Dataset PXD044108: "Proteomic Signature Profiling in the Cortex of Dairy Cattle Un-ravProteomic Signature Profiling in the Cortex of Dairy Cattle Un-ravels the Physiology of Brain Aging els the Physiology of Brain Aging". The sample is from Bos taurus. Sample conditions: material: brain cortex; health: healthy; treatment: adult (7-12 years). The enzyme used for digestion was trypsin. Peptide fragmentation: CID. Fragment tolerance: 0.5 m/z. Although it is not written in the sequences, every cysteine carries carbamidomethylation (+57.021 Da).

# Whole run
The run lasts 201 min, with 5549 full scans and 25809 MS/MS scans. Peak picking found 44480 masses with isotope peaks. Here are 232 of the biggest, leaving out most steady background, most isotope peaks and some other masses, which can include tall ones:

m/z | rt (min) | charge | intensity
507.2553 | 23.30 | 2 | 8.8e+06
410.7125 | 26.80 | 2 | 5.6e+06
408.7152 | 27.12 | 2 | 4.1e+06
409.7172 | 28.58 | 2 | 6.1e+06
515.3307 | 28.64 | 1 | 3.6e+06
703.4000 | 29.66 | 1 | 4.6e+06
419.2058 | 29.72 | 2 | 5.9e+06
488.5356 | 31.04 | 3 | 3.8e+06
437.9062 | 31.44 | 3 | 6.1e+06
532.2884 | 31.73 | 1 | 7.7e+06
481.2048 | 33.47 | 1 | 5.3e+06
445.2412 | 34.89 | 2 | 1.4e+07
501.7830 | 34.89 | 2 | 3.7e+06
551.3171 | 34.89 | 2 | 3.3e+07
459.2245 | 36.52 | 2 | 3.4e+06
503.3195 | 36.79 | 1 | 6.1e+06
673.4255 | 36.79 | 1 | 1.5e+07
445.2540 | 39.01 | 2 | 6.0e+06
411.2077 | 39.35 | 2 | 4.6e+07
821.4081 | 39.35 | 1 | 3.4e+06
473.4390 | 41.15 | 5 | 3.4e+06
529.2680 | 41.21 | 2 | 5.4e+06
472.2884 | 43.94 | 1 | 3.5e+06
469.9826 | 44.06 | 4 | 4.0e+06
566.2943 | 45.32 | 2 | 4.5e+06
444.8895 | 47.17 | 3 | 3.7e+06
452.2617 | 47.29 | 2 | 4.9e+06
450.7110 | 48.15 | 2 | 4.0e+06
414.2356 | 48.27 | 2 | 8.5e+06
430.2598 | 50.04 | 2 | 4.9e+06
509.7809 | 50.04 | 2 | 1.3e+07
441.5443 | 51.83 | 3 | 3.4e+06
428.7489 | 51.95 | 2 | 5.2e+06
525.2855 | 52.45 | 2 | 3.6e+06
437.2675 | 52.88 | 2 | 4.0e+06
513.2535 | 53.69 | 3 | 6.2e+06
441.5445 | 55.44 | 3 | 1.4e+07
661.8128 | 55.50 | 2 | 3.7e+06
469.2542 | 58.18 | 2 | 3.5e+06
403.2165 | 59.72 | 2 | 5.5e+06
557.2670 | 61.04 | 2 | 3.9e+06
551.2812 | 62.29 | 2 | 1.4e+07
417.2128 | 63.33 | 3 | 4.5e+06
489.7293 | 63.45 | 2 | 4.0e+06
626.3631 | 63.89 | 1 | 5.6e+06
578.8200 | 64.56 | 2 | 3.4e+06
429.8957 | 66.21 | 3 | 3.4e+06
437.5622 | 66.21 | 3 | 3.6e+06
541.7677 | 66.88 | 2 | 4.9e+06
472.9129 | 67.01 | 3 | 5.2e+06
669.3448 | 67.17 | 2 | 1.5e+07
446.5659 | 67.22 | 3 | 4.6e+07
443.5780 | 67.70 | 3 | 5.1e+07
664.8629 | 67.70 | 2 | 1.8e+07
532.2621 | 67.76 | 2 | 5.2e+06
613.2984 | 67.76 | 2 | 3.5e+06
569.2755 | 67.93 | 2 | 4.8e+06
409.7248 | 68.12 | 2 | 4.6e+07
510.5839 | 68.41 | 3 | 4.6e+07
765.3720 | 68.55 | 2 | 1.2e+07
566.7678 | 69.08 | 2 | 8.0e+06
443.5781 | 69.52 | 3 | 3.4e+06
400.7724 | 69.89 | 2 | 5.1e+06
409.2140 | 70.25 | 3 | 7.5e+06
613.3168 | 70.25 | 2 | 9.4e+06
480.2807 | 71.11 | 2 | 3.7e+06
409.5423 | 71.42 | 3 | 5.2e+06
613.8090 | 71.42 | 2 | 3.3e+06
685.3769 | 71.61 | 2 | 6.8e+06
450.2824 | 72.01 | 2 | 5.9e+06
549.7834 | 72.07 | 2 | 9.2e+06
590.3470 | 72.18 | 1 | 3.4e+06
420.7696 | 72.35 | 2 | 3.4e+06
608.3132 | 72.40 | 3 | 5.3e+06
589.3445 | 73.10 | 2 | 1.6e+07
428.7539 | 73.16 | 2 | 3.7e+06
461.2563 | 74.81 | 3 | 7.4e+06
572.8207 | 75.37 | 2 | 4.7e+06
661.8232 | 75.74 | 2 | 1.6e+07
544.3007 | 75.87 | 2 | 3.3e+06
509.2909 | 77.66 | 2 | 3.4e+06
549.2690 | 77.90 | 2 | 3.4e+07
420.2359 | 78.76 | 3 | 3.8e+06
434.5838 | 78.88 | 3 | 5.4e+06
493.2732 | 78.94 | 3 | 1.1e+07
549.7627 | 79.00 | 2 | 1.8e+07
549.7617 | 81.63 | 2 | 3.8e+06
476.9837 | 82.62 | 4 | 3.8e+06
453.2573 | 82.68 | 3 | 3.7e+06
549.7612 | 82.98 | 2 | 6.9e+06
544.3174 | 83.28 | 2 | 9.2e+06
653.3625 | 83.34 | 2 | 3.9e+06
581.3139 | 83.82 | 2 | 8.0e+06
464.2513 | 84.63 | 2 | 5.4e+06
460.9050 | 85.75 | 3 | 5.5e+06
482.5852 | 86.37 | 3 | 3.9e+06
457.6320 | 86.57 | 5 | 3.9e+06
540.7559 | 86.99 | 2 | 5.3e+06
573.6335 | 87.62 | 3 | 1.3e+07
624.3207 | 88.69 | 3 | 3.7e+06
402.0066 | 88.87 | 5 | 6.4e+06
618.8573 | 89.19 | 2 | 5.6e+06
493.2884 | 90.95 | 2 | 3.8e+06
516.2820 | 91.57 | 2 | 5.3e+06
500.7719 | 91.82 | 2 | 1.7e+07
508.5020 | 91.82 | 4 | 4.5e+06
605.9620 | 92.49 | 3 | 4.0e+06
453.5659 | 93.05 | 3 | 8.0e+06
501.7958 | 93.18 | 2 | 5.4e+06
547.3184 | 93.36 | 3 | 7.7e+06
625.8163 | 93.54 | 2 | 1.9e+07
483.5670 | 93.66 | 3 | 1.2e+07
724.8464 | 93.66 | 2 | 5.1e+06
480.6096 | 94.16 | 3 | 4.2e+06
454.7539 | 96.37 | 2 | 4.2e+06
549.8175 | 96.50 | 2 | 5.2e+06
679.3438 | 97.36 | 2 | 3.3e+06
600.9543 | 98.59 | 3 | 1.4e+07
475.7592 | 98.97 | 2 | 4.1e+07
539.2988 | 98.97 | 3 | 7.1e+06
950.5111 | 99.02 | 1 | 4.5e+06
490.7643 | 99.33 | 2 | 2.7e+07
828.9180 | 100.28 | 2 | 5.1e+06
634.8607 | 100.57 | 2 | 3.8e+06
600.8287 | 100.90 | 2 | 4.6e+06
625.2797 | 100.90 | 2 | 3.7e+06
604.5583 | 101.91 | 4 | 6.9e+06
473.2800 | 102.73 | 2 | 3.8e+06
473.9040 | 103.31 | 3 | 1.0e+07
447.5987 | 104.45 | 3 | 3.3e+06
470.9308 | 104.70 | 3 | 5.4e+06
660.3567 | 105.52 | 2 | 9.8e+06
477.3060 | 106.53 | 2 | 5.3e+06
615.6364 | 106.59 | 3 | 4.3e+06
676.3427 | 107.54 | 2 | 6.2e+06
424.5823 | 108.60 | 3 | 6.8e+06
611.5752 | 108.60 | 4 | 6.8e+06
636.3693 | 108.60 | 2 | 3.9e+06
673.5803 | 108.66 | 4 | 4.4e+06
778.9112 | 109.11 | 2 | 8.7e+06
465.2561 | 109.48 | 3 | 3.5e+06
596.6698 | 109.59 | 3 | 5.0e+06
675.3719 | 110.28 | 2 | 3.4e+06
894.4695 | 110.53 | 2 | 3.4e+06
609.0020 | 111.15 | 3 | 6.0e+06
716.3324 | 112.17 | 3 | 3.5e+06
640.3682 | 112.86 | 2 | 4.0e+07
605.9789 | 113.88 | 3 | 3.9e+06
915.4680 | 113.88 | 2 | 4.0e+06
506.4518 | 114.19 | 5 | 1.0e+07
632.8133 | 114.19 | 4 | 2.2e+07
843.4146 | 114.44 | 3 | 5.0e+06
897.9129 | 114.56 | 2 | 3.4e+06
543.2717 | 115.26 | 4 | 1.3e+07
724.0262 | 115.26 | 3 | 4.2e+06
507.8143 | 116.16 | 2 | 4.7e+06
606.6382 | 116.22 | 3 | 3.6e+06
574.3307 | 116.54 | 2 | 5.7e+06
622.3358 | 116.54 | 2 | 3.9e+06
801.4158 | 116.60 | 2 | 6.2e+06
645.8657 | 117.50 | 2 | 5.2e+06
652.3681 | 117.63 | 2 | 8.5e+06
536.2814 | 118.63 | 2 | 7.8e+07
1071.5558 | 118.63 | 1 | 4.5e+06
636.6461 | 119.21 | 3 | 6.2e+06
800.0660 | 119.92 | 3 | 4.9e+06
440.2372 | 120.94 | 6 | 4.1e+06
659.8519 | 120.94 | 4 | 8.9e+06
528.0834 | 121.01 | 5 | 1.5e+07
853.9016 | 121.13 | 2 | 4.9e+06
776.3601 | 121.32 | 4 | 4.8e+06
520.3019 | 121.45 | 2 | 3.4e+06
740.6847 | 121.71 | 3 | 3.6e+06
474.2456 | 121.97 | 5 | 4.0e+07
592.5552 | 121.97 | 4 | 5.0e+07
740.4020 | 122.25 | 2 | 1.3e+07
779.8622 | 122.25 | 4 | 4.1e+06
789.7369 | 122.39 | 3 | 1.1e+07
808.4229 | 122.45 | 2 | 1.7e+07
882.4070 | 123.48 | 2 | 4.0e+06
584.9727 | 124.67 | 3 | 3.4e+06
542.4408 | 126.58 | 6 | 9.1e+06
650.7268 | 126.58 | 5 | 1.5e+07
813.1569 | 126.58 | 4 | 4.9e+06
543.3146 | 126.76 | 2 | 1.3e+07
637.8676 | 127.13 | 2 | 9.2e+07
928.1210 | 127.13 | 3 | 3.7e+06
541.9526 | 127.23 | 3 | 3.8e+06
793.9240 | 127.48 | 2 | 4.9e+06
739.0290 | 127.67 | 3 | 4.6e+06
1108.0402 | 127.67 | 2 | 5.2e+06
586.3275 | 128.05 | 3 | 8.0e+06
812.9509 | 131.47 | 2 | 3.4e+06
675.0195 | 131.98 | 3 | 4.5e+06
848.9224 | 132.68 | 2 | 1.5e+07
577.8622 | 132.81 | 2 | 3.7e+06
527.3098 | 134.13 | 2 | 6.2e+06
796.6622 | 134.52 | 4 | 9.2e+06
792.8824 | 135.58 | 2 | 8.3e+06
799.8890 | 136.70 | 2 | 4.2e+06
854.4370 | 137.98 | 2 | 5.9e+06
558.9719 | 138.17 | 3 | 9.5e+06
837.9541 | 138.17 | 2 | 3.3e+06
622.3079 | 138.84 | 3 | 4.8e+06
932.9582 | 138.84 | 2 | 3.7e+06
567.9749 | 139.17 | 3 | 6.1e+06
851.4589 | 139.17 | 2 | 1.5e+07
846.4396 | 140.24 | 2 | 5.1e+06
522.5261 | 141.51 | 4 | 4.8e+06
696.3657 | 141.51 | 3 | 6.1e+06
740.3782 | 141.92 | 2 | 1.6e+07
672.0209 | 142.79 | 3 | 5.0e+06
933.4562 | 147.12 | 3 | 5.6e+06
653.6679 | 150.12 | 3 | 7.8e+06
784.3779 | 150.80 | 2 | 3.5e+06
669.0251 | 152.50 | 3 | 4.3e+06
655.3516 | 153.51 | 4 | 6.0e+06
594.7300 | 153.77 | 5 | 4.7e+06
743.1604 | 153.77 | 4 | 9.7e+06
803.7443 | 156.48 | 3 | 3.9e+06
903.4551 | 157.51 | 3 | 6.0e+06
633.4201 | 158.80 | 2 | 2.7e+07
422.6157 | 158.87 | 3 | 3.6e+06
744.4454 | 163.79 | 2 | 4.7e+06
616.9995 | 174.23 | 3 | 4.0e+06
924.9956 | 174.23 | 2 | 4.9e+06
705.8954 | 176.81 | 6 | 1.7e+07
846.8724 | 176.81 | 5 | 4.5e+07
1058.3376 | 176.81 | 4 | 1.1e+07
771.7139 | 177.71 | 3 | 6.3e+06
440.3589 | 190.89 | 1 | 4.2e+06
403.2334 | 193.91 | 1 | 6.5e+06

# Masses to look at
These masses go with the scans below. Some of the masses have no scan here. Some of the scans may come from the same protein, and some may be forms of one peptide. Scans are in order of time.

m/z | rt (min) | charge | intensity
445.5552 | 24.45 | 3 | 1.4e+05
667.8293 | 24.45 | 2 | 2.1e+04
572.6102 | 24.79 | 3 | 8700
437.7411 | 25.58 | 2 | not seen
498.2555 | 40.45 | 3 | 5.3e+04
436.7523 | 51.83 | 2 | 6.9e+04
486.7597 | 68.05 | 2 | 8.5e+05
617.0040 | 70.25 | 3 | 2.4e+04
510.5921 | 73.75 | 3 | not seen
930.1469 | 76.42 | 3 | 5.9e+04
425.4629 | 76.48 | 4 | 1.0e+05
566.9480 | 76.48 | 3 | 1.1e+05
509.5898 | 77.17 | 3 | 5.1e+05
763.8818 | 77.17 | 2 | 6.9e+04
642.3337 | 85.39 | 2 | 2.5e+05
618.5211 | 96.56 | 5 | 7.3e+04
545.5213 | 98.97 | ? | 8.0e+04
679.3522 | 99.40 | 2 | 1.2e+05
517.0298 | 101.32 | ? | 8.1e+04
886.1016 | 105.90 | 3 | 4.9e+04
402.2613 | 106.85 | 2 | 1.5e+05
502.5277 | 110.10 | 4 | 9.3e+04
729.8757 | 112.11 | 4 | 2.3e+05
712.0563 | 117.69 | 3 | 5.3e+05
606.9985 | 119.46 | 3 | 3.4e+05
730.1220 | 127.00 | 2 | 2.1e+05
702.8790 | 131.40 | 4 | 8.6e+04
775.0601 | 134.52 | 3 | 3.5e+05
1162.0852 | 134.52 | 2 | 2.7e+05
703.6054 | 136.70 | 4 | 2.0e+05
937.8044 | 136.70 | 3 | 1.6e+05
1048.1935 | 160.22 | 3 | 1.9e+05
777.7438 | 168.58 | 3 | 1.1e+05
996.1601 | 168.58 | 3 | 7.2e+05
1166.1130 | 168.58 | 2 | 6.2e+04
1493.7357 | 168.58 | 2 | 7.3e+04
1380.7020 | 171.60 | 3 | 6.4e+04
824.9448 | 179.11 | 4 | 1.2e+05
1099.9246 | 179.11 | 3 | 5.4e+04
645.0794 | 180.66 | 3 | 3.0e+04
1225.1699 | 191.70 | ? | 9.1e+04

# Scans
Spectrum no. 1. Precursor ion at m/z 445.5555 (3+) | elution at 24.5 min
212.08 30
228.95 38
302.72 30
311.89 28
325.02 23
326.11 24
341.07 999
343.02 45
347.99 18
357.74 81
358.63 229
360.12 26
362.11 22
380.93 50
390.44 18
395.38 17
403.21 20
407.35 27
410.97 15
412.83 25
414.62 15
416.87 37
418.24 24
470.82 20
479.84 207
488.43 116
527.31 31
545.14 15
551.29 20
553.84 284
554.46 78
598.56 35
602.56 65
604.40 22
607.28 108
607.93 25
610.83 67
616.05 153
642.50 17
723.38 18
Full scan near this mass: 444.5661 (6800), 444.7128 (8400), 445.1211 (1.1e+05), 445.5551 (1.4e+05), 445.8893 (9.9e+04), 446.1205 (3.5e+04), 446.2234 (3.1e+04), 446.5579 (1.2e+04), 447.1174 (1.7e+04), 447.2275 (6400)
What each peak is: 553.84 (y(10)^2) | 488.43 (y(9)^2) | 610.83 (y(11)^2) | 380.93 (y(7)^2) | 228.95 (b(2)) | 302.72 (y(5)^2) | 212.08 (b(2)-NH3) | 360.12 (b(3)) | 604.40 (y(5))
Likeliest peptide: NNMQSGVNNTKK
Assignment confidence: very strong

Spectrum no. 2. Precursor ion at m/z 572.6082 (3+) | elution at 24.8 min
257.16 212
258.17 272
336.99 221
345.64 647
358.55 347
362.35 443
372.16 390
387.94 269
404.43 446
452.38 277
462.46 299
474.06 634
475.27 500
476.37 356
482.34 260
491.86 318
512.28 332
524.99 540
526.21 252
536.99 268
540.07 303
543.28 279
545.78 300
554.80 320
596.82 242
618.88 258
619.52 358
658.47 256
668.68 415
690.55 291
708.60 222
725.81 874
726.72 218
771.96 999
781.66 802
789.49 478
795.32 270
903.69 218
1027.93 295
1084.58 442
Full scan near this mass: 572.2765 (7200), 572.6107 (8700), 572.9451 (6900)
What each peak is: 725.81 (y(13)^2) | 524.99 (y(9)^2) | 789.49 (y(14)^2) | 404.43 (y(3)) | 668.68 (y(12)^2) | 462.46 (b(4)-NH3) | 690.55 (y(6)) | 795.32 (b(7)) | 618.88 (y(11)^2)
Likeliest peptide: HQNVTSQDDSKATQR with an M+1 precursor
Assignment confidence: strong
Competing matches: HQN[Deamidated]VTSQDDSKATQR - very weak
The extra dalton could be deamidation or an isotope peak.

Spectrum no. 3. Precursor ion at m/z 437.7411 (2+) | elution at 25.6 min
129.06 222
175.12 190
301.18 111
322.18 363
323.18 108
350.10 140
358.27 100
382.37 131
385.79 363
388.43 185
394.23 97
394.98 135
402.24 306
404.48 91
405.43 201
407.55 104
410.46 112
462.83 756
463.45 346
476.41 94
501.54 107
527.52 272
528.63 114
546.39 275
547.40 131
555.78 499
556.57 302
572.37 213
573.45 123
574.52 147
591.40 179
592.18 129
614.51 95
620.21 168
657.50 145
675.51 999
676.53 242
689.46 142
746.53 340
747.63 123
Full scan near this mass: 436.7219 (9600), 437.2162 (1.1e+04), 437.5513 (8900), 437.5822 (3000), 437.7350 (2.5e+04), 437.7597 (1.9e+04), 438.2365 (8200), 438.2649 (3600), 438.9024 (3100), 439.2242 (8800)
What each peak is: 746.53 (y(7)) | 402.24 (y(3) or b(4)) | 175.12 (y(1)) | 574.52 (y(5)) | 689.46 (y(6)) | 747.63 (y(7) iso1) | 301.18 (b(3))
Likeliest peptide: KGDTAQVR
Assignment confidence: strong

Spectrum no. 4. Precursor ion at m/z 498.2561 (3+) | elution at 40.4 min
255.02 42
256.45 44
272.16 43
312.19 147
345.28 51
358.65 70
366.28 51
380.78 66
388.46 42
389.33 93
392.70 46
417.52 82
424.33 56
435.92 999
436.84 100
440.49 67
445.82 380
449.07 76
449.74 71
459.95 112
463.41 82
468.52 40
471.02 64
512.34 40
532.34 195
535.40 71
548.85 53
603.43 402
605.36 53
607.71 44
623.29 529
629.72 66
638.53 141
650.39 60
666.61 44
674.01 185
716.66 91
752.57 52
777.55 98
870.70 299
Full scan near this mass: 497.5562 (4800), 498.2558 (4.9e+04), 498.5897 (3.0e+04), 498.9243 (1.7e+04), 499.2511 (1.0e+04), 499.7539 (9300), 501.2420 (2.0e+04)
What each peak is: 435.92 (y(9)^2) | 623.29 (b(6)) | 603.43 (y(6)) | 445.82 (b(9)^2) | 870.70 (y(9)) | 532.34 (y(5)) | 674.01 (b(14)^2) | 312.19 (b(6)^2) | 638.53 (b(13)^2) | 777.55 (b(8)) | 389.33 (b(8)^2) | 716.66 (y(7)) | 417.52 (y(4)) | 535.40 (y(11)^2) | 424.33 (b(4)) | 605.36 (b(6)-H2O)
Likeliest peptide: HTQGAQPGLADQAAK
Assignment confidence: very strong

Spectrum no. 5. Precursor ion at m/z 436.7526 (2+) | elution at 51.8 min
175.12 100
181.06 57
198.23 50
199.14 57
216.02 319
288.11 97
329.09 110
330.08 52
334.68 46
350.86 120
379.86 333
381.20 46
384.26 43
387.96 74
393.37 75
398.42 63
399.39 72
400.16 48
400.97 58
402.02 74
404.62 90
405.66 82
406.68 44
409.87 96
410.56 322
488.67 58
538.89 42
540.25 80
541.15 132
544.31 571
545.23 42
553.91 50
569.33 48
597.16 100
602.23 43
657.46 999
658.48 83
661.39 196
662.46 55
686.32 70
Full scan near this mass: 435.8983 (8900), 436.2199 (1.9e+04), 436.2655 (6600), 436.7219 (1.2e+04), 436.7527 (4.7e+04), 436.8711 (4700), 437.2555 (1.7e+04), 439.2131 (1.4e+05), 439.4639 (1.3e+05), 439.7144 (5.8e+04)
What each peak is: 657.46 (y(5)) | 544.31 (y(4)) | 216.02 (b(2)) | 329.09 (b(3)) | 175.12 (y(1)) | 288.11 (y(2)) | 658.48 (y(5) iso1) | 199.14 (b(2)-NH3) | 545.23 (y(4) iso1)
Likeliest peptide: SQLQQLR
Assignment confidence: very strong

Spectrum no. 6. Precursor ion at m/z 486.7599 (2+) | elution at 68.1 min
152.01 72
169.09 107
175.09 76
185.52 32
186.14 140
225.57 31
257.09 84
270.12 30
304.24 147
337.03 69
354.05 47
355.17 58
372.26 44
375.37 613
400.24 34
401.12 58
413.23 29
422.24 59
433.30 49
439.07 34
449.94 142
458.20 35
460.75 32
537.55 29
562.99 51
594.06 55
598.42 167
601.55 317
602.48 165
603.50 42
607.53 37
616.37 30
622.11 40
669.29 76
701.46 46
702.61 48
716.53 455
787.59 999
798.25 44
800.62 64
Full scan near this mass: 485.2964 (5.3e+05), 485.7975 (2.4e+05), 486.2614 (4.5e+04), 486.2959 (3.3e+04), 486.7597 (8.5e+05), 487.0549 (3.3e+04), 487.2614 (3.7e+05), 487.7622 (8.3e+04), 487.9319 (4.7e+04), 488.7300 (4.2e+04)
What each peak is: 787.59 (y(7)) | 375.37 (y(3)) | 716.53 (y(6)) | 601.55 (y(5)) | 598.42 (b(6)) | 602.48 (y(5) iso1) | 304.24 (y(2)) | 186.14 (b(2)) | 169.09 (b(2)-NH3) | 257.09 (b(3)) | 175.09 (y(1)) | 669.29 (b(7)) | 355.17 (b(4)-NH3) | 372.26 (b(4))
Likeliest peptide: GQADLLAER
Assignment confidence: very strong

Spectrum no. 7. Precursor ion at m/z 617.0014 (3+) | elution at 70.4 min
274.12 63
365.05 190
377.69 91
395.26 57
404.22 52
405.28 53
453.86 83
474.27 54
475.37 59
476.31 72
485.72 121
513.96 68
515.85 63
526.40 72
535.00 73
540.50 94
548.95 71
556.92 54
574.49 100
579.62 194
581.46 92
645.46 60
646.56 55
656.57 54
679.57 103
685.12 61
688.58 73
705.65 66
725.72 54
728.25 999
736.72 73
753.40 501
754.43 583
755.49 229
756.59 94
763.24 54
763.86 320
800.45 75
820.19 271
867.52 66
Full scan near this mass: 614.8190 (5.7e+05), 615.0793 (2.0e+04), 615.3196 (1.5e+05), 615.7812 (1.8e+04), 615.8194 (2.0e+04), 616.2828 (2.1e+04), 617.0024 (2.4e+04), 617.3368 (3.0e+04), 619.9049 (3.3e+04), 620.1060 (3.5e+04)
What each peak is: 728.25 (y(14)^2) | 754.43 (y(15)-H2O^2) | 753.40 (y(6) or b(8)) | 763.86 (y(15)^2) | 820.19 (y(16)^2) | 579.62 (y(17)^3 or b(6)) | 485.72 (y(14)^3) | 679.57 (y(13)^2) | 377.69 (y(6)^2 or b(8)^2) | 274.12 (y(2)) | 395.26 (b(4)) | 474.27 (b(5)-H2O)
Likeliest peptide: LPIAPSSSQGGTEPRPVR
Assignment confidence: strong

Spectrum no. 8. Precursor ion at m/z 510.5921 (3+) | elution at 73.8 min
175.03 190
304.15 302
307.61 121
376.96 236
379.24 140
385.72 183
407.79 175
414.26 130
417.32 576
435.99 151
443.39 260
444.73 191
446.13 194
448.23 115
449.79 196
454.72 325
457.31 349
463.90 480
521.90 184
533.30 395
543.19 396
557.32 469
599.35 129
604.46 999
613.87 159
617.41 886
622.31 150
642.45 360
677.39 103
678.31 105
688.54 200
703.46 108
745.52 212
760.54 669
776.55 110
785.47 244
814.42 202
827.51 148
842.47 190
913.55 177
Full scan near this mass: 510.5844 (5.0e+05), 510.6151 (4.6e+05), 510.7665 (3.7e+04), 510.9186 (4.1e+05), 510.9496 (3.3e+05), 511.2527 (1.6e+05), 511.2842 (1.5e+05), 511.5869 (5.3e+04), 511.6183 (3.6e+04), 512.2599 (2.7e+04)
What each peak is: 617.41 (y(5)) | 417.32 (y(3)) | 557.32 (b(5) or b(10)^2) | 457.31 (b(8)^2) | 304.15 (y(2)) | 175.03 (y(1)) | 521.90 (b(9)^2) | 913.55 (b(8)) | 613.87 (b(11)^2) | 379.24 (b(7)^2) | 599.35 (y(5)-H2O) | 448.23 (b(8)-H2O^2) | 678.31 (b(12)^2)
Likeliest peptide: EDQLAAEREALER
Assignment confidence: strong

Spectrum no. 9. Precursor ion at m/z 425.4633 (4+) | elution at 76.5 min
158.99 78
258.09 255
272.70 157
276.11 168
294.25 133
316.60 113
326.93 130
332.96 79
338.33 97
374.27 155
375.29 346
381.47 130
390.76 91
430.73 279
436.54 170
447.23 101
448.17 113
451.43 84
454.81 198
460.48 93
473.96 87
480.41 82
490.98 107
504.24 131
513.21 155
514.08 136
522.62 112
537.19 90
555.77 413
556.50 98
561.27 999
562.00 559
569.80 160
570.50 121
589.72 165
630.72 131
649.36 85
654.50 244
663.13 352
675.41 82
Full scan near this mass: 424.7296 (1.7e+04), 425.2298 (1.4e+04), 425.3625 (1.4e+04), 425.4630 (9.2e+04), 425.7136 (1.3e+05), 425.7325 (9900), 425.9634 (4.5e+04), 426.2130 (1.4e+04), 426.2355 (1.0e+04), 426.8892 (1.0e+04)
What each peak is: 561.27 (y(4)) | 663.13 (b(10)^2) | 375.29 (y(3)) | 258.09 (y(2)-H2O or b(4)^2) | 276.11 (y(2)) | 569.80 (b(9)^2) | 338.33 (y(5)^2) | 460.48 (y(7)^2) | 390.76 (b(6)^2) | 675.41 (y(5)) | 158.99 (imm W)
Likeliest peptide: QKEQEHMINWVEK
Assignment confidence: very strong

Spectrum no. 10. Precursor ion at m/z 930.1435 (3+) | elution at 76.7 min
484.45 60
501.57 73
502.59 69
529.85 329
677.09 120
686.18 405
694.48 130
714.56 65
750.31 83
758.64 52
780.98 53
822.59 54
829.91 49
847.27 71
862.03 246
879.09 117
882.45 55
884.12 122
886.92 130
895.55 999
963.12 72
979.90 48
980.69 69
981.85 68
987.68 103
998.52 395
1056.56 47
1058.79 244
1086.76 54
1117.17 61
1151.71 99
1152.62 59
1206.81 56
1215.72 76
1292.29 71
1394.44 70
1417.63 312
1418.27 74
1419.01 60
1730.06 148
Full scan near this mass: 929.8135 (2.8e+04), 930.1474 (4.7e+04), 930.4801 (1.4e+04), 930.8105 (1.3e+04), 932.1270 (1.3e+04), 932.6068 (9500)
What each peak is: 895.55 (y(19)^2) | 686.18 (y(15)^2) | 998.52 (b(9)) | 529.85 (y(11)^2) | 1417.63 (b(13)) | 1058.79 (y(11)) | 1730.06 (b(17)) | 886.92 (y(19)-H2O^2 or y(19)-NH3^2) | 694.48 (y(7)) | 677.09 (y(15)-H2O^2) | 1151.71 (y(23)^2) | 750.31 (y(16)^2) | 1215.72 (y(24)^2) | 847.27 (y(18)^2) | 1206.81 (y(24)-H2O^2)
Likeliest peptide: GATQQQQQQPPPQPGASPPAVPQAPGPK with an M+1 precursor
Assignment confidence: strong

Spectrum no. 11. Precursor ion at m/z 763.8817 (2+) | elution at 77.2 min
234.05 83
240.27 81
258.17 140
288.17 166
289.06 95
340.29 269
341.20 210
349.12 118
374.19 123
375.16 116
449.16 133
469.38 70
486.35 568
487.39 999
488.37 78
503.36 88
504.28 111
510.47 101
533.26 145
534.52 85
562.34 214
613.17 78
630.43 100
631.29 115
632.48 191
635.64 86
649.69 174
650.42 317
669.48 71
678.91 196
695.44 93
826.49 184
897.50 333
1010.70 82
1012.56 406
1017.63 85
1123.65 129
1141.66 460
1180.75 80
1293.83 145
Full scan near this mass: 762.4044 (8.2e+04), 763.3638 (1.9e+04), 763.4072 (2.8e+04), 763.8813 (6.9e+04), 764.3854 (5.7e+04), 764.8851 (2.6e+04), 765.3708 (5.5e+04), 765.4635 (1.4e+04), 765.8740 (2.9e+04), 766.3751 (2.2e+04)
What each peak is: 487.39 (a(5)) | 1141.66 (y(10)) | 1012.56 (y(9)) | 897.50 (y(8)) | 562.34 (y(10)-H2O^2) | 678.91 (y(12)^2) | 826.49 (y(7)) | 1293.83 (b(12)) | 258.17 (b(3)) | 1123.65 (y(10)-H2O) | 510.47 (y(4)) | 630.43 (b(6)) | 695.44 (y(6)) | 635.64 (y(11)^2) | 1017.63 (b(10)) | 240.27 (b(3)-H2O) | 1180.75 (b(11)) | 613.17 (b(6)-NH3)
Likeliest peptide: GLSKEDAMNAYISK
Assignment confidence: very strong

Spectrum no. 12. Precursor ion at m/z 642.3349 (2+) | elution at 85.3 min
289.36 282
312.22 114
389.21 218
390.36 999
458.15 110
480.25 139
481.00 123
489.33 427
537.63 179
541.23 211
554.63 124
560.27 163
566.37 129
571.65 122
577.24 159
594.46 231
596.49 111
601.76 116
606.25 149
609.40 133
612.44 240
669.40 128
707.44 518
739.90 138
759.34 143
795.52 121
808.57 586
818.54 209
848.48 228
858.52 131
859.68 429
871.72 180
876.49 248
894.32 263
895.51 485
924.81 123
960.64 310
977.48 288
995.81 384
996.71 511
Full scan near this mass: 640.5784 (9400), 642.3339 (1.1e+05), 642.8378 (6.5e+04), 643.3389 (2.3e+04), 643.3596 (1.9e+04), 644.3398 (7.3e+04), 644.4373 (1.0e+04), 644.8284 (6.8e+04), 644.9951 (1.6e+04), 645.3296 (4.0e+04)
What each peak is: 390.36 (y(4)) | 808.57 (y(8)) | 707.44 (y(7)) | 996.71 (y(10)) | 895.51 (y(9)) | 489.33 (y(5)) | 977.48 (b(10)-H2O) | 289.36 (y(3)) | 894.32 (b(9)) | 876.49 (b(9)-H2O) | 389.21 (b(4)) | 577.24 (b(6)) | 795.52 (b(8)) | 458.15 (b(5)-H2O)
Likeliest peptide: SSITSTAFVTGGR
Assignment confidence: very strong

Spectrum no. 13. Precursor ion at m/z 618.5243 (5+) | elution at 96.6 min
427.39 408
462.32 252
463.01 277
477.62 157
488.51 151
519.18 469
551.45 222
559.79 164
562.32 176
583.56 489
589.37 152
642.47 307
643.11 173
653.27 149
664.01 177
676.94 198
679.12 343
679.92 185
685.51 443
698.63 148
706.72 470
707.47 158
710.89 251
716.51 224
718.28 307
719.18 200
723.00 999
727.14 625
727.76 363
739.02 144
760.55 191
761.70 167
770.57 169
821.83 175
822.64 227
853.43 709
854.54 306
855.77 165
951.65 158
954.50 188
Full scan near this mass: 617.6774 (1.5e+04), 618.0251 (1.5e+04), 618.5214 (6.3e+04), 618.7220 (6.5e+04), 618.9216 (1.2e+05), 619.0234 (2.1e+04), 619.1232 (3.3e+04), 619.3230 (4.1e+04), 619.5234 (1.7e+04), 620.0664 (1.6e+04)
What each peak is: 723.00 (y(20)^3) | 853.43 (y(8)) | 427.39 (y(8)^2) | 642.47 (y(18)^3) | 854.54 (y(8) iso1) | 462.32 (b(8)^2) | 760.55 (b(7)) | 954.50 (y(9)) | 562.32 (y(5)) | 770.57 (y(14)^2)
Likeliest peptide: ALSDHHVYLEGTLLKPNM[Oxidation]VTPGHACAIK
Assignment confidence: strong

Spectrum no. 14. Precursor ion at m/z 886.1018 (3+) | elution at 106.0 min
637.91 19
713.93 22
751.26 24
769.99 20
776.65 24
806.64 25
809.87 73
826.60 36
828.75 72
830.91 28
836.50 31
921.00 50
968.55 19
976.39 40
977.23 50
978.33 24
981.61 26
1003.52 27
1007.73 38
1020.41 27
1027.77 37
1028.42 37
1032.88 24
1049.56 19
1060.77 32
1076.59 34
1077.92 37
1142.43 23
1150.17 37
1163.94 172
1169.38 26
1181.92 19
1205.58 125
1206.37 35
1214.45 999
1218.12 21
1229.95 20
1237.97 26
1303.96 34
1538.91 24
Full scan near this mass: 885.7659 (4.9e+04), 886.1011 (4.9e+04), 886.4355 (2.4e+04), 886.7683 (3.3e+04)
What each peak is: 1214.45 (b(22)^2) | 1163.94 (b(21)^2) | 1003.52 (y(9)) | 981.61 (b(9)) | 1538.91 (b(14)) | 769.99 (b(14)^2)
Likeliest peptide: LNQKPPSSEELEGENPGKEFDTPL with an M+1 precursor
Assignment confidence: weak
Competing matches: LNQKPPSSEELEGEN[Deamidated]PGKEFDTPL - very weak
The extra dalton could be deamidation or an isotope peak.

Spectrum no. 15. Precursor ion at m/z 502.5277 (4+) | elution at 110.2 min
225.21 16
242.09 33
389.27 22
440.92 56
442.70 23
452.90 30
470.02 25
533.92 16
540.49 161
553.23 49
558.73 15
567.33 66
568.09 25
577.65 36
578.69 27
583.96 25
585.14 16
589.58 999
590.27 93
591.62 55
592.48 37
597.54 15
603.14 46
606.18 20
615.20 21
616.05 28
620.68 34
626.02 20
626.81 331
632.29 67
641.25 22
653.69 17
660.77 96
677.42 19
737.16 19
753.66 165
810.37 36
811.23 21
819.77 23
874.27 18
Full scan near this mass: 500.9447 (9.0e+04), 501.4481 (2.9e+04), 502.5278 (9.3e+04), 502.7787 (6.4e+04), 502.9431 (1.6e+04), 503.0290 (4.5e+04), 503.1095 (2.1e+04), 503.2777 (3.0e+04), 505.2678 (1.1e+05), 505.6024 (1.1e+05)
What each peak is: 589.58 (y(15)^3) | 753.66 (y(13)^2) | 540.49 (y(14)^3) | 660.77 (y(11)^2) | 590.27 (b(10)^2) | 242.09 (b(2)) | 389.27 (b(3))
Likeliest peptide: LQFIADHCPPLRVEALK
Assignment confidence: very strong

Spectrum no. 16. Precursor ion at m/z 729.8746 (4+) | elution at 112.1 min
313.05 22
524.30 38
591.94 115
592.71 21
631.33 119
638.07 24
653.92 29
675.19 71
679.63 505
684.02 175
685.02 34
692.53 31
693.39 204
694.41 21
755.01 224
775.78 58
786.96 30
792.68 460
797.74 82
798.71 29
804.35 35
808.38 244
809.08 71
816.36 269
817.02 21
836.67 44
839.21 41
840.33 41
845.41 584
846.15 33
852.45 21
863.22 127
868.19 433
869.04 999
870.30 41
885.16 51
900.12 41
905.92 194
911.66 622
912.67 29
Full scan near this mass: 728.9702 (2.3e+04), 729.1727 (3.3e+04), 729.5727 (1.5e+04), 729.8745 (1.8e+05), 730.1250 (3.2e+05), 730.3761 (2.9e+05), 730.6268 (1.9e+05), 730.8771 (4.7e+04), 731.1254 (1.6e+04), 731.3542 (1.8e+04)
What each peak is: 869.04 (y(24)^3) | 911.66 (y(25)^3) | 845.41 (y(23)^3) | 792.68 (y(21)^3) | 868.19 (y(16)^2) | 816.36 (y(22)^3) | 755.01 (y(20)^3) | 693.39 (y(18)^3) | 863.22 (b(16)^2) | 631.33 (y(17)^3) | 591.94 (b(11)^2) | 524.30 (b(6)-H2O) | 692.53 (y(5)) | 653.92 (y(12)^2) | 313.05 (b(3))
Likeliest peptide: ALQASALNAWRGQQDNAGAATEEFIKR
Assignment confidence: very strong

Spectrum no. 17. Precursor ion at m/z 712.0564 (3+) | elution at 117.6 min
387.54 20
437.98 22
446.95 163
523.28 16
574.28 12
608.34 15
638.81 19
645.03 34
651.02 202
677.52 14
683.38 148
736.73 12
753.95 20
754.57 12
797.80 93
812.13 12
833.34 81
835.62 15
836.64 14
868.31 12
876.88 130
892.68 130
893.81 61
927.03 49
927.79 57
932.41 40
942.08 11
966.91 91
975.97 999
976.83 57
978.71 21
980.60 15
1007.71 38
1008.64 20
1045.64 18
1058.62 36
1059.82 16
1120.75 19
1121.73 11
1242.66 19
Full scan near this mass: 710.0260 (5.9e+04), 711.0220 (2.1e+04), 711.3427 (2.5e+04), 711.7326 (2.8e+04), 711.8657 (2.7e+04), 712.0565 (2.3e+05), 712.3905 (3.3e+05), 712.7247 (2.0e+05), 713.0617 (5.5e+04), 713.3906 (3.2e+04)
What each peak is: 975.97 (y(19)^2) | 446.95 (y(8)^2) | 683.38 (y(20)^3) | 892.68 (y(8)) | 876.88 (y(17)^2) | 797.80 (y(15)^2) | 966.91 (y(19)-H2O^2) | 833.34 (y(16)^2) | 893.81 (y(8) iso1) | 927.03 (y(18)^2) | 1007.71 (y(9)) | 1008.64 (y(9) iso1) | 1120.75 (y(10)) | 1121.73 (y(10) iso1)
Likeliest peptide: SPPTSASVSTVIDGPTHILVR
Assignment confidence: very strong

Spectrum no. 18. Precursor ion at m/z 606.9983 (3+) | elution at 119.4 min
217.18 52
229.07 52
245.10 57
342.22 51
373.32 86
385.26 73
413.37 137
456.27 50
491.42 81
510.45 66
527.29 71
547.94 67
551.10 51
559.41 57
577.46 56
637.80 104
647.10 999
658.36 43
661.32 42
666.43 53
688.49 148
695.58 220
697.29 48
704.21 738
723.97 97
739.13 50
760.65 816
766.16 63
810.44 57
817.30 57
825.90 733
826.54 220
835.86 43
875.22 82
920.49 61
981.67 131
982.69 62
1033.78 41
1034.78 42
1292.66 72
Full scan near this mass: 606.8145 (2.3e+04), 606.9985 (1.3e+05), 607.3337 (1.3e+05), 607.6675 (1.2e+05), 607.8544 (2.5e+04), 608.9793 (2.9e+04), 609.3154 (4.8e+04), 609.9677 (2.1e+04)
What each peak is: 647.10 (y(12)^2) | 760.65 (y(14)^2) | 704.21 (y(13)^2) | 825.90 (y(15)^2) | 688.49 (y(6)) | 413.37 (b(4)) | 981.67 (y(9)) | 637.80 (y(12)-H2O^2) | 723.97 (b(14)^2) | 373.32 (y(3)) | 491.42 (y(9)^2) | 385.26 (a(4)) | 1292.66 (y(12)) | 527.29 (b(5)) | 547.94 (y(10)^2) | 510.45 (b(5)-NH3) | 982.69 (y(9) iso1) | 559.41 (y(5)) | 666.43 (b(13)^2) | 551.10 (y(15)^3)
Likeliest peptide: APMLNPTLGVHEADLLK
Assignment confidence: very strong

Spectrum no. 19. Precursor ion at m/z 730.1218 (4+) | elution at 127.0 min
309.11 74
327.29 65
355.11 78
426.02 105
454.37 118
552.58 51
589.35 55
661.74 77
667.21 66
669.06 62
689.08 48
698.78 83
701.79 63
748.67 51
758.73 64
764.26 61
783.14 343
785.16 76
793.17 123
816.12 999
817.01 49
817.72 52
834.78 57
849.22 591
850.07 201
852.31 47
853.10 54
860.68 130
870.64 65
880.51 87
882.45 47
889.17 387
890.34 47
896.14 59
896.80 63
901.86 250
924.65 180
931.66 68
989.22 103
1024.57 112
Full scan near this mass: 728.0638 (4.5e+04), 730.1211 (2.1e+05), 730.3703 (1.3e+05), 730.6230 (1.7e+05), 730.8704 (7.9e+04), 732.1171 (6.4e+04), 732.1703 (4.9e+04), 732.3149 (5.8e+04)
What each peak is: 816.12 (y(23)^3) | 849.22 (y(24)^3) | 889.17 (y(16)^2) | 783.14 (y(22)^3) | 860.68 (y(15)^2) | 454.37 (b(5)-H2O) | 1024.57 (y(19)^2) | 989.22 (y(18)^2) | 355.11 (b(4)-H2O) | 870.64 (b(9))
Likeliest peptide: EGSVVVDLAAEAGGNFETTKPGELYVHK
Assignment confidence: strong

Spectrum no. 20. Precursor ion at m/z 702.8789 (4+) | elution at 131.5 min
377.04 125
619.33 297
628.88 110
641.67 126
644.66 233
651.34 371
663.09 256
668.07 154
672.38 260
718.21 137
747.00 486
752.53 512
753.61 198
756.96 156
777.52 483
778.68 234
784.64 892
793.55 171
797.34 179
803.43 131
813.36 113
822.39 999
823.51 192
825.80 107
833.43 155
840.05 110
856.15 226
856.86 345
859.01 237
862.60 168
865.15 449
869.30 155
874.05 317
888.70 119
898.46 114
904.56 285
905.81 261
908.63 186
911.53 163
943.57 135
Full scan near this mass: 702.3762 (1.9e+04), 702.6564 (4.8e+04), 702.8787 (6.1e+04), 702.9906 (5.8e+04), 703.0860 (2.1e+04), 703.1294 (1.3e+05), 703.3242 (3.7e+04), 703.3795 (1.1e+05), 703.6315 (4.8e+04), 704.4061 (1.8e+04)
What each peak is: 822.39 (y(22)^3) | 784.64 (y(21)^3 or b(14)-H2O^2) | 752.53 (y(6)) | 747.00 (y(20)^3) | 865.15 (y(23)^3) | 672.38 (b(6)) | 663.09 (y(12)^2) | 753.61 (y(6) iso1) | 908.63 (y(8)) | 793.55 (b(14)^2) | 833.43 (y(15)^2 or y(7)-H2O) | 377.04 (y(6)^2)
Likeliest peptide: DTQLITVDEKLDITTITGVPEEHIK
Assignment confidence: very strong

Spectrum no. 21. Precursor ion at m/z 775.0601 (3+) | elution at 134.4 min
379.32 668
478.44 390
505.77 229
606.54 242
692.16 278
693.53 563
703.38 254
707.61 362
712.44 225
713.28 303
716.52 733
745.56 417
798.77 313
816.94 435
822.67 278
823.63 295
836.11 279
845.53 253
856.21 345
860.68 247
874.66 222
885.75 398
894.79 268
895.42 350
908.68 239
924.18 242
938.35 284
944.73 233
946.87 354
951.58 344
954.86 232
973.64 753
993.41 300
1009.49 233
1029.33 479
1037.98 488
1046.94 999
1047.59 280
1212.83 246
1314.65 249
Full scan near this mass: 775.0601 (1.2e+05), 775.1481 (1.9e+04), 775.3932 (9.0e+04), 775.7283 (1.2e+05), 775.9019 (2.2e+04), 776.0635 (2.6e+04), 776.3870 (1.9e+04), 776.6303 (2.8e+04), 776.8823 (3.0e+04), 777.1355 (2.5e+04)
What each peak is: 1046.94 (b(20)^2) | 716.52 (y(13)^2) | 379.32 (y(3)) | 693.53 (y(6)) | 478.44 (y(4)) | 993.41 (b(10)) | 938.35 (y(18)^2) | 836.11 (y(16)-H2O^2) | 894.79 (y(17)^2) | 1314.65 (b(13)) | 606.54 (y(5)) | 908.68 (y(8)) | 1009.49 (y(9)) | 874.66 (b(9)-H2O)
Likeliest peptide: LSFTSVGSLTTGYTQSSQVFGR
Assignment confidence: very strong

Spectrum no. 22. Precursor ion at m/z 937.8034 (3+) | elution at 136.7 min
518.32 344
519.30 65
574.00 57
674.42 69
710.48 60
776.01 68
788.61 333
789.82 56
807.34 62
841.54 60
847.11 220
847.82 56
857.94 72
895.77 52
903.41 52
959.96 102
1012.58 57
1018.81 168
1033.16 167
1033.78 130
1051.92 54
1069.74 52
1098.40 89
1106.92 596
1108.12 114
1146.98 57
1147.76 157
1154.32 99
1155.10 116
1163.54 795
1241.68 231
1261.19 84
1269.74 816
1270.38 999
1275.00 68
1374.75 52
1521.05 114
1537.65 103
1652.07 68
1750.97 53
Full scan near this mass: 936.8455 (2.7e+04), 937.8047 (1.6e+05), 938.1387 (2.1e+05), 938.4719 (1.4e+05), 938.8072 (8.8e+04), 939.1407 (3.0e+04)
What each peak is: 1269.74 (y(22)^2 or b(22)^2) | 1163.54 (y(19)^2) | 1106.92 (y(18)^2) | 518.32 (y(4)) | 788.61 (y(7)) | 847.11 (y(22)^3 or b(22)^3) | 1018.81 (y(9)) | 1033.16 (y(17)^2) | 1147.76 (b(20)^2) | 1537.65 (b(13)) | 959.96 (y(16)^2) | 1154.32 (y(19)-H2O^2) | 1098.40 (b(19)^2 or y(18)-NH3^2) | 674.42 (y(6)) | 1652.07 (y(14)) | 519.30 (y(4) iso1) | 710.48 (y(12)-H2O^2) | 574.00 (y(10)^2) | 1012.58 (b(17)^2) | 903.41 (y(8)) | 1374.75 (b(12)) | 1069.74 (b(18)^2)
Likeliest peptide: CIGGVIFFHETLYQKDDNGVPFVR
Assignment confidence: very strong

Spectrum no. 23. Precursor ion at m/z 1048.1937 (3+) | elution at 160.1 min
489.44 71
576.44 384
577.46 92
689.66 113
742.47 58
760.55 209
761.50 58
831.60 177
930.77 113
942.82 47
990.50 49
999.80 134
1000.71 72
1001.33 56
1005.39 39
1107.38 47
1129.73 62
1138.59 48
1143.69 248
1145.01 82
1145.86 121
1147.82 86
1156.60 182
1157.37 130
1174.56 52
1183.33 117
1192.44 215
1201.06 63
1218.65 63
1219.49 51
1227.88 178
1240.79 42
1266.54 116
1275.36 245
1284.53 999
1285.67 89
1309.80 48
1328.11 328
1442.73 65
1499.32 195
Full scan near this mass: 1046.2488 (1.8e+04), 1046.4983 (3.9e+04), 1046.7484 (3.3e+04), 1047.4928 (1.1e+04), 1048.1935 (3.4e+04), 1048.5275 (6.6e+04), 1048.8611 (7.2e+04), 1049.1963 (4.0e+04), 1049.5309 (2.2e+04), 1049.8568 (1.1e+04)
What each peak is: 1284.53 (b(25)^2) | 576.44 (y(5)) | 1328.11 (b(26)^2) | 1143.69 (b(11)) | 1275.36 (b(25)-H2O^2) | 1192.44 (b(23)^2) | 760.55 (y(7)) | 1156.60 (b(22)^2) | 1227.88 (b(24)^2) | 831.60 (y(8)) | 999.80 (b(19)^2) | 1145.86 (y(11)) | 1183.33 (b(23)-H2O^2) | 689.66 (y(6)) | 930.77 (y(9)) | 577.46 (y(5) iso1) | 1147.82 (b(22)-H2O^2) | 489.44 (y(4)) | 761.50 (y(7) iso1) | 742.47 (y(7)-H2O) | 1309.80 (b(13)-H2O) | 1107.38 (b(21)^2)
Likeliest peptide: RSYSSSSGSLMPSLESLDLSQVAAISNDLK
Assignment confidence: strong

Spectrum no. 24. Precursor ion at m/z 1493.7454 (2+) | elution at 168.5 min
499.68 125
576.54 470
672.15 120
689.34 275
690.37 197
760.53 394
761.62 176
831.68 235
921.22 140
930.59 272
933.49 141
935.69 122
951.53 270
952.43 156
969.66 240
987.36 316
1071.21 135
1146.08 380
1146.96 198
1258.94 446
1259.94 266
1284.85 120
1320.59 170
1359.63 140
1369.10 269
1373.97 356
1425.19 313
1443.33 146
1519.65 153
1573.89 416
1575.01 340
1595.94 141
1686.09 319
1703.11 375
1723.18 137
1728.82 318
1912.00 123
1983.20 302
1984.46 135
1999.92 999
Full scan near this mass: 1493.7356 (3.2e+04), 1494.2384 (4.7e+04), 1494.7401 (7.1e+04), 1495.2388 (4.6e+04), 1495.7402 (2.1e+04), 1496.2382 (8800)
Against scan 23, this peptide measures about 156.08 Da lighter. Recurring here: scan 23's y(5), y(6), y(7), y(8) and y(9). Shifted by that mass: that scan's b(11) to 987.36 (b(10) here).
What each peak is: 1999.92 (y(19)) | 576.54 (y(5)) | 1258.94 (y(12)) | 1573.89 (y(15)) | 760.53 (y(7)) | 1703.11 (y(16)) | 1373.97 (y(13)) | 1575.01 (y(15) iso1) | 1728.82 (b(17)) | 987.36 (b(10)) | 689.34 (y(6)) | 930.59 (y(9)) | 1369.10 (y(27)^2) | 1259.94 (y(12) iso1) | 969.66 (b(10)-H2O) | 831.68 (y(8)) | 761.62 (y(7) iso1) | 1595.94 (b(16)-H2O) | 1284.85 (b(13))
Likeliest peptide: SYSSSSGSLMPSLESLDLSQVAAISNDLK
Assignment confidence: strong

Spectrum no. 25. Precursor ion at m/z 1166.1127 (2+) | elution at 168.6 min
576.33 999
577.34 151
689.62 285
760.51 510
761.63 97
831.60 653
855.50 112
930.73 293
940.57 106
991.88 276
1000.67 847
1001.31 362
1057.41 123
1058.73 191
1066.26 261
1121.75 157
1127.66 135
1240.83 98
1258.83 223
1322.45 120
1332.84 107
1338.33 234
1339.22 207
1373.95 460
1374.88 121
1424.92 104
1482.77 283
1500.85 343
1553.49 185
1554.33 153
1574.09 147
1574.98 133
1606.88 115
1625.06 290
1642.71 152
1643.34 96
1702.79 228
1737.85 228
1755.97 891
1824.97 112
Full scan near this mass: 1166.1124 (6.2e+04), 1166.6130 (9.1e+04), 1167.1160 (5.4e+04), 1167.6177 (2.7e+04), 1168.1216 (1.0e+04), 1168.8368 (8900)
Compared with scan 24, the neutral mass is about 655.27 Da lighter. The two peak together, so the shorter may have broken off the longer in the ion source. Recurring here: scan 24's y(6), y(7), y(8), y(9), y(12), y(13), y(15) and y(16).
What each peak is: 576.33 (y(5)) | 1755.97 (b(17)) | 1000.67 (y(19)^2) | 831.60 (y(8)) | 760.51 (y(7)) | 1373.95 (y(13)) | 1500.85 (b(14)) | 930.73 (y(9)) | 1625.06 (b(16)-H2O) | 689.62 (y(6)) | 1482.77 (b(14)-H2O) | 1066.26 (y(20)^2) | 1702.79 (y(16)) | 1258.83 (y(12)) | 1058.73 (y(10)) | 1642.71 (b(16)) | 577.34 (y(5) iso1) | 1574.09 (y(15)) | 1127.66 (y(11)-H2O) | 1574.98 (y(15) iso1) | 1374.88 (y(13) iso1) | 1824.97 (b(18)-H2O) | 940.57 (b(9)-H2O) | 1240.83 (y(12)-H2O) | 761.63 (y(7) iso1)
Likeliest peptide: SLMPSLESLDLSQVAAISNDLK
Assignment confidence: very strong

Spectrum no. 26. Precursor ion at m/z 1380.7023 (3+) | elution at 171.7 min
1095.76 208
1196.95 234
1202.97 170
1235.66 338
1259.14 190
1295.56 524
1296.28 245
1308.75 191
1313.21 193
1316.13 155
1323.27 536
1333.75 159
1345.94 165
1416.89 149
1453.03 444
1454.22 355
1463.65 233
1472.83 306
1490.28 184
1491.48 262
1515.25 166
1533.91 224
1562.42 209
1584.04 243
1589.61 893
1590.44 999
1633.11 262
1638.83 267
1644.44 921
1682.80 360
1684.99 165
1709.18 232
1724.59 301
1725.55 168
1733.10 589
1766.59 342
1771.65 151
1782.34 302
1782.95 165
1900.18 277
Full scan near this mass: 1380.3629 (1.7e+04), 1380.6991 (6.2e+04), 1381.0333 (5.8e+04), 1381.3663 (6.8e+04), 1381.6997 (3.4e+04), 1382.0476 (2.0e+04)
What each peak is: 1733.10 (y(32)^2) | 1295.56 (y(12)) | 1453.03 (y(27)^2) | 1235.66 (b(12)) | 1472.83 (b(28)^2) | 1782.34 (y(33)^2) | 1633.11 (y(30)^2) | 1463.65 (b(28)-H2O^2) | 1095.76 (y(10)) | 1308.75 (b(24)^2) | 1771.65 (b(34)-H2O^2)
Likeliest peptide: AALPSHVVTMLDNFPTN[Deamidated]LHPMSQLSAAVTALNSESTFAR
Assignment confidence: very weak
Competing matches: AALPSHVVTMLDN[Deamidated]FPTNLHPMSQLSAAVTALNSESTFAR - very weak; AALPSHVVTMLDNFPTNLHPMSQLSAAVTALNSESTFAR with an M+1 precursor - very weak; AALPSHVVTMLDNFPTNLHPMSQ[Deamidated]LSAAVTALNSESTFAR - very weak

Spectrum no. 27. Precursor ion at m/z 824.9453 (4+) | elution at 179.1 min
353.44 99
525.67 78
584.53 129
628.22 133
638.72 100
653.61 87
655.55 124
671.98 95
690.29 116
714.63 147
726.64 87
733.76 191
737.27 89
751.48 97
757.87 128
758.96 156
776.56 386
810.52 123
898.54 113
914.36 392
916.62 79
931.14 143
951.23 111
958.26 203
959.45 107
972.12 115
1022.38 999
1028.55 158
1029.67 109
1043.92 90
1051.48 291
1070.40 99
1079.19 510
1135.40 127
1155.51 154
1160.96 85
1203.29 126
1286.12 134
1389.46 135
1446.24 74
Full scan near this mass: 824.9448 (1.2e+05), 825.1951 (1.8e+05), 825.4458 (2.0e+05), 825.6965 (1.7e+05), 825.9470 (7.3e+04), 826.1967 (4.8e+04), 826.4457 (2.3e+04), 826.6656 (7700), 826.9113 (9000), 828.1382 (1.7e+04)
What each peak is: 1022.38 (b(18)^2) | 914.36 (y(8)) | 776.56 (b(21)^3) | 1028.55 (y(10)) | 1286.12 (b(24)^2) | 628.22 (y(12)^2) | 1135.40 (b(20)^2) | 655.55 (y(5) or b(6)) | 1029.67 (y(10) iso1) | 751.48 (b(7)-NH3 or b(20)-H2O^3) | 726.64 (y(6)) | 1446.24 (b(27)^2)
Likeliest peptide: VADKIQLISNMLDKVNEMIIGGGMAFTFLK
Assignment confidence: strong

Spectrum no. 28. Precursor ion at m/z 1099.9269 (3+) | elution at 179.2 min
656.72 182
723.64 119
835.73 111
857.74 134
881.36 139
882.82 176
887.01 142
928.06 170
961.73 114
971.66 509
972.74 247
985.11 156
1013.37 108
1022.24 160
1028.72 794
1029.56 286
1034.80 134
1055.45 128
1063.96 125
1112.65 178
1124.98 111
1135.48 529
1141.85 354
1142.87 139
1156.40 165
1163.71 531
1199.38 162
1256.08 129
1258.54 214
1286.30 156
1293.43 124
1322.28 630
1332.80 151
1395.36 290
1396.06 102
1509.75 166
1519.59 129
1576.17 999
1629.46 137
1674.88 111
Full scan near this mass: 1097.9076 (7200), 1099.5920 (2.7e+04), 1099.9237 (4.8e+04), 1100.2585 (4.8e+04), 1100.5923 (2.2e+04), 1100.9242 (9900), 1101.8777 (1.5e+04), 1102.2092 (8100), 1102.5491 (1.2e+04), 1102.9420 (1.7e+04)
What each peak is: 1576.17 (b(29)^2) | 1028.72 (y(10)) | 1163.71 (b(21)^2) | 1135.48 (b(20)^2) | 971.66 (y(9)) | 1141.85 (y(11)) | 1395.36 (b(26)^2) | 1029.56 (y(10) iso1) | 972.74 (y(9) iso1) | 1156.40 (y(21)-H2O^2) | 1022.24 (b(18)^2) | 1286.30 (b(24)^2) | 1142.87 (y(11) iso1) | 857.74 (y(7)) | 1519.59 (b(28)^2) | 1013.37 (b(18)-H2O^2 or b(28)^3)
Likeliest peptide: VADKIQLISNMLDKVNEMIIGGGMAFTFLK with an M+1 precursor
Assignment confidence: weak
Competing matches: VADKIQLISN[Deamidated]MLDKVNEMIIGGGMAFTFLK - very weak; VADKIQLISNMLDKVN[Deamidated]EMIIGGGMAFTFLK - very weak
The extra dalton could be deamidation or an isotope peak.

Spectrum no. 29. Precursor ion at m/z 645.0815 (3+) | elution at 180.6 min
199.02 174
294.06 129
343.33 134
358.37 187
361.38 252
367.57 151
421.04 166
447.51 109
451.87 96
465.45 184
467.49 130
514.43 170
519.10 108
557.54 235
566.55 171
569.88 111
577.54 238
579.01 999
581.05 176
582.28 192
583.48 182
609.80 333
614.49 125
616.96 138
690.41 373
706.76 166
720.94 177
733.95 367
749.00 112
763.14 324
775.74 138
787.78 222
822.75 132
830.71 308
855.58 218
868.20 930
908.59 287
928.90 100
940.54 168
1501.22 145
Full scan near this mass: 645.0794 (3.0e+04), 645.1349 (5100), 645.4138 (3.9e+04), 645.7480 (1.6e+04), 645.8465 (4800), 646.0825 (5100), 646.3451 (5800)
What each peak is: 579.01 (y(12)^2) | 868.20 (y(18)^2) | 763.14 (y(16)^2) | 908.59 (y(19)-H2O^2) | 855.58 (y(9)) | 199.02 (b(2)) | 706.76 (y(15)^2 or b(7)) | 614.49 (y(13)^2) | 569.88 (y(12)-H2O^2)
Likeliest peptide: VVPILLAATSLVGGGLIALR
Assignment confidence: strong

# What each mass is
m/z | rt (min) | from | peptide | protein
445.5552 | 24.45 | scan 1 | NNMQSGVNNTKK | NDUFS4
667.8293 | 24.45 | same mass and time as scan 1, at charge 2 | NNMQSGVNNTKK | NDUFS4
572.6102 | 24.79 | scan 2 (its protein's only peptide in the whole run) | HQNVTSQDDSKATQR with an M+1 precursor | AASDHPPT (rests on one peptide)
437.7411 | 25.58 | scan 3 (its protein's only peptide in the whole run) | KGDTAQVR | NGF (rests on one peptide)
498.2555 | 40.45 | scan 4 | HTQGAQPGLADQAAK | SRCIN1
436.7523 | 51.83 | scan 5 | SQLQQLR | SRCIN1
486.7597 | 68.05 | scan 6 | GQADLLAER | SV2B
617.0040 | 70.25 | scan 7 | LPIAPSSSQGGTEPRPVR | ABHD11
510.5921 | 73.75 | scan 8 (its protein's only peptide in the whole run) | EDQLAAEREALER | FBF1 (rests on one peptide)
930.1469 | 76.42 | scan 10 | GATQQQQQQPPPQPGASPPAVPQAPGPK with an M+1 precursor | GLS
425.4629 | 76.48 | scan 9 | QKEQEHMINWVEK | ATP5PB
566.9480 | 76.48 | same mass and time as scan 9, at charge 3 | QKEQEHMINWVEK | ATP5PB
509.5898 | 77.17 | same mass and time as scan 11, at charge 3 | GLSKEDAMNAYISK | ACBD7
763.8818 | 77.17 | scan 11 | GLSKEDAMNAYISK | ACBD7
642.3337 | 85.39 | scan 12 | SSITSTAFVTGGR | TNR
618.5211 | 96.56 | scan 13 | ALSDHHVYLEGTLLKPNM[Oxidation]VTPGHACAIK | ALDOC
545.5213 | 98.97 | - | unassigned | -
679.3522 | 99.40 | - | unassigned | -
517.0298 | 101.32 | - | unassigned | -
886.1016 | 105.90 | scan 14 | LNQKPPSSEELEGENPGKEFDTPL with an M+1 precursor (uncertain) | PLCB1
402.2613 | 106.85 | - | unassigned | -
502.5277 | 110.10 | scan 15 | LQFIADHCPPLRVEALK | GPS1
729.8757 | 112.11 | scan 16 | ALQASALNAWRGQQDNAGAATEEFIKR | ALDOC
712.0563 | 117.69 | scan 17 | SPPTSASVSTVIDGPTHILVR | TNR
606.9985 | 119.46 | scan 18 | APMLNPTLGVHEADLLK | NNT
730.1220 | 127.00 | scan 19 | EGSVVVDLAAEAGGNFETTKPGELYVHK | NNT
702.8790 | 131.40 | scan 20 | DTQLITVDEKLDITTITGVPEEHIK | NDUFS4
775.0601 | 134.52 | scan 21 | LSFTSVGSLTTGYTQSSQVFGR | NEFL
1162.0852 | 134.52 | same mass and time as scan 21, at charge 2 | LSFTSVGSLTTGYTQSSQVFGR | NEFL
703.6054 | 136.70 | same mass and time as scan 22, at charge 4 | CIGGVIFFHETLYQKDDNGVPFVR | ALDOC
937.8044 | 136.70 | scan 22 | CIGGVIFFHETLYQKDDNGVPFVR | ALDOC
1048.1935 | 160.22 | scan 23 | RSYSSSSGSLMPSLESLDLSQVAAISNDLK | NEFL
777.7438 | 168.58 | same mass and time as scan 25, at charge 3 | SLMPSLESLDLSQVAAISNDLK | NEFL
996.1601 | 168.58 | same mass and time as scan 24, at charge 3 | SYSSSSGSLMPSLESLDLSQVAAISNDLK | NEFL
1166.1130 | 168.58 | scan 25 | SLMPSLESLDLSQVAAISNDLK | NEFL
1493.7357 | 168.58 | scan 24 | SYSSSSGSLMPSLESLDLSQVAAISNDLK | NEFL
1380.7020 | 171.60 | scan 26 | AALPSHVVTMLDNFPTN[Deamidated]LHPMSQLSAAVTALNSESTFAR (only a guess) | CS, if the peptide is right
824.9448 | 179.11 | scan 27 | VADKIQLISNMLDKVNEMIIGGGMAFTFLK | PGK1
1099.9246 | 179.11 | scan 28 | VADKIQLISNMLDKVNEMIIGGGMAFTFLK with an M+1 precursor (uncertain) | PGK1
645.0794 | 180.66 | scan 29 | VVPILLAATSLVGGGLIALR | SV2B
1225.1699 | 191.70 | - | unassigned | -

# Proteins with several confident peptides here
- Scans 1 and 20: 2 peptides of NADH dehydrogenase [ubiquinone] iron-sulfur protein 4, mitochondrial (NDUFS4, Q02375). These scans cover residues 49-73 and 85-96 of its 175 residues.
- Scans 4 and 5: 2 peptides of SRC kinase signaling inhibitor 1 (SRCIN1, A0A3Q1ME33). These scans cover residues 155-169 and 695-701 of its 1212 residues.
- Scans 6 and 29: 2 peptides of Synaptic vesicle glycoprotein 2B (SV2B, A0A3Q1MJD3). These scans cover residues 76-84 and 654-673 of its 697 residues.
- Scans 12 and 17: 2 peptides of Tenascin-R (TNR, E1BKN2). These scans cover residues 493-513 and 1118-1130 of its 1358 residues.
- Scans 13, 16 and 22: 3 peptides of Fructose-bisphosphate aldolase (ALDOC, A0A3S5ZPB0). These scans cover residues 219-242, 362-389 and 451-477 of its 510 residues.
- Scans 18 and 19: 2 peptides of NAD(P) transhydrogenase, mitochondrial (NNT, P11024). These scans cover residues 130-146 and 339-366 of its 1086 residues.
- Scans 21, 23, 24 and 25: 4 peptides of Neurofilament light polypeptide (NEFL, P02548). These scans cover residues 55-84 and 401-422 of its 555 residues.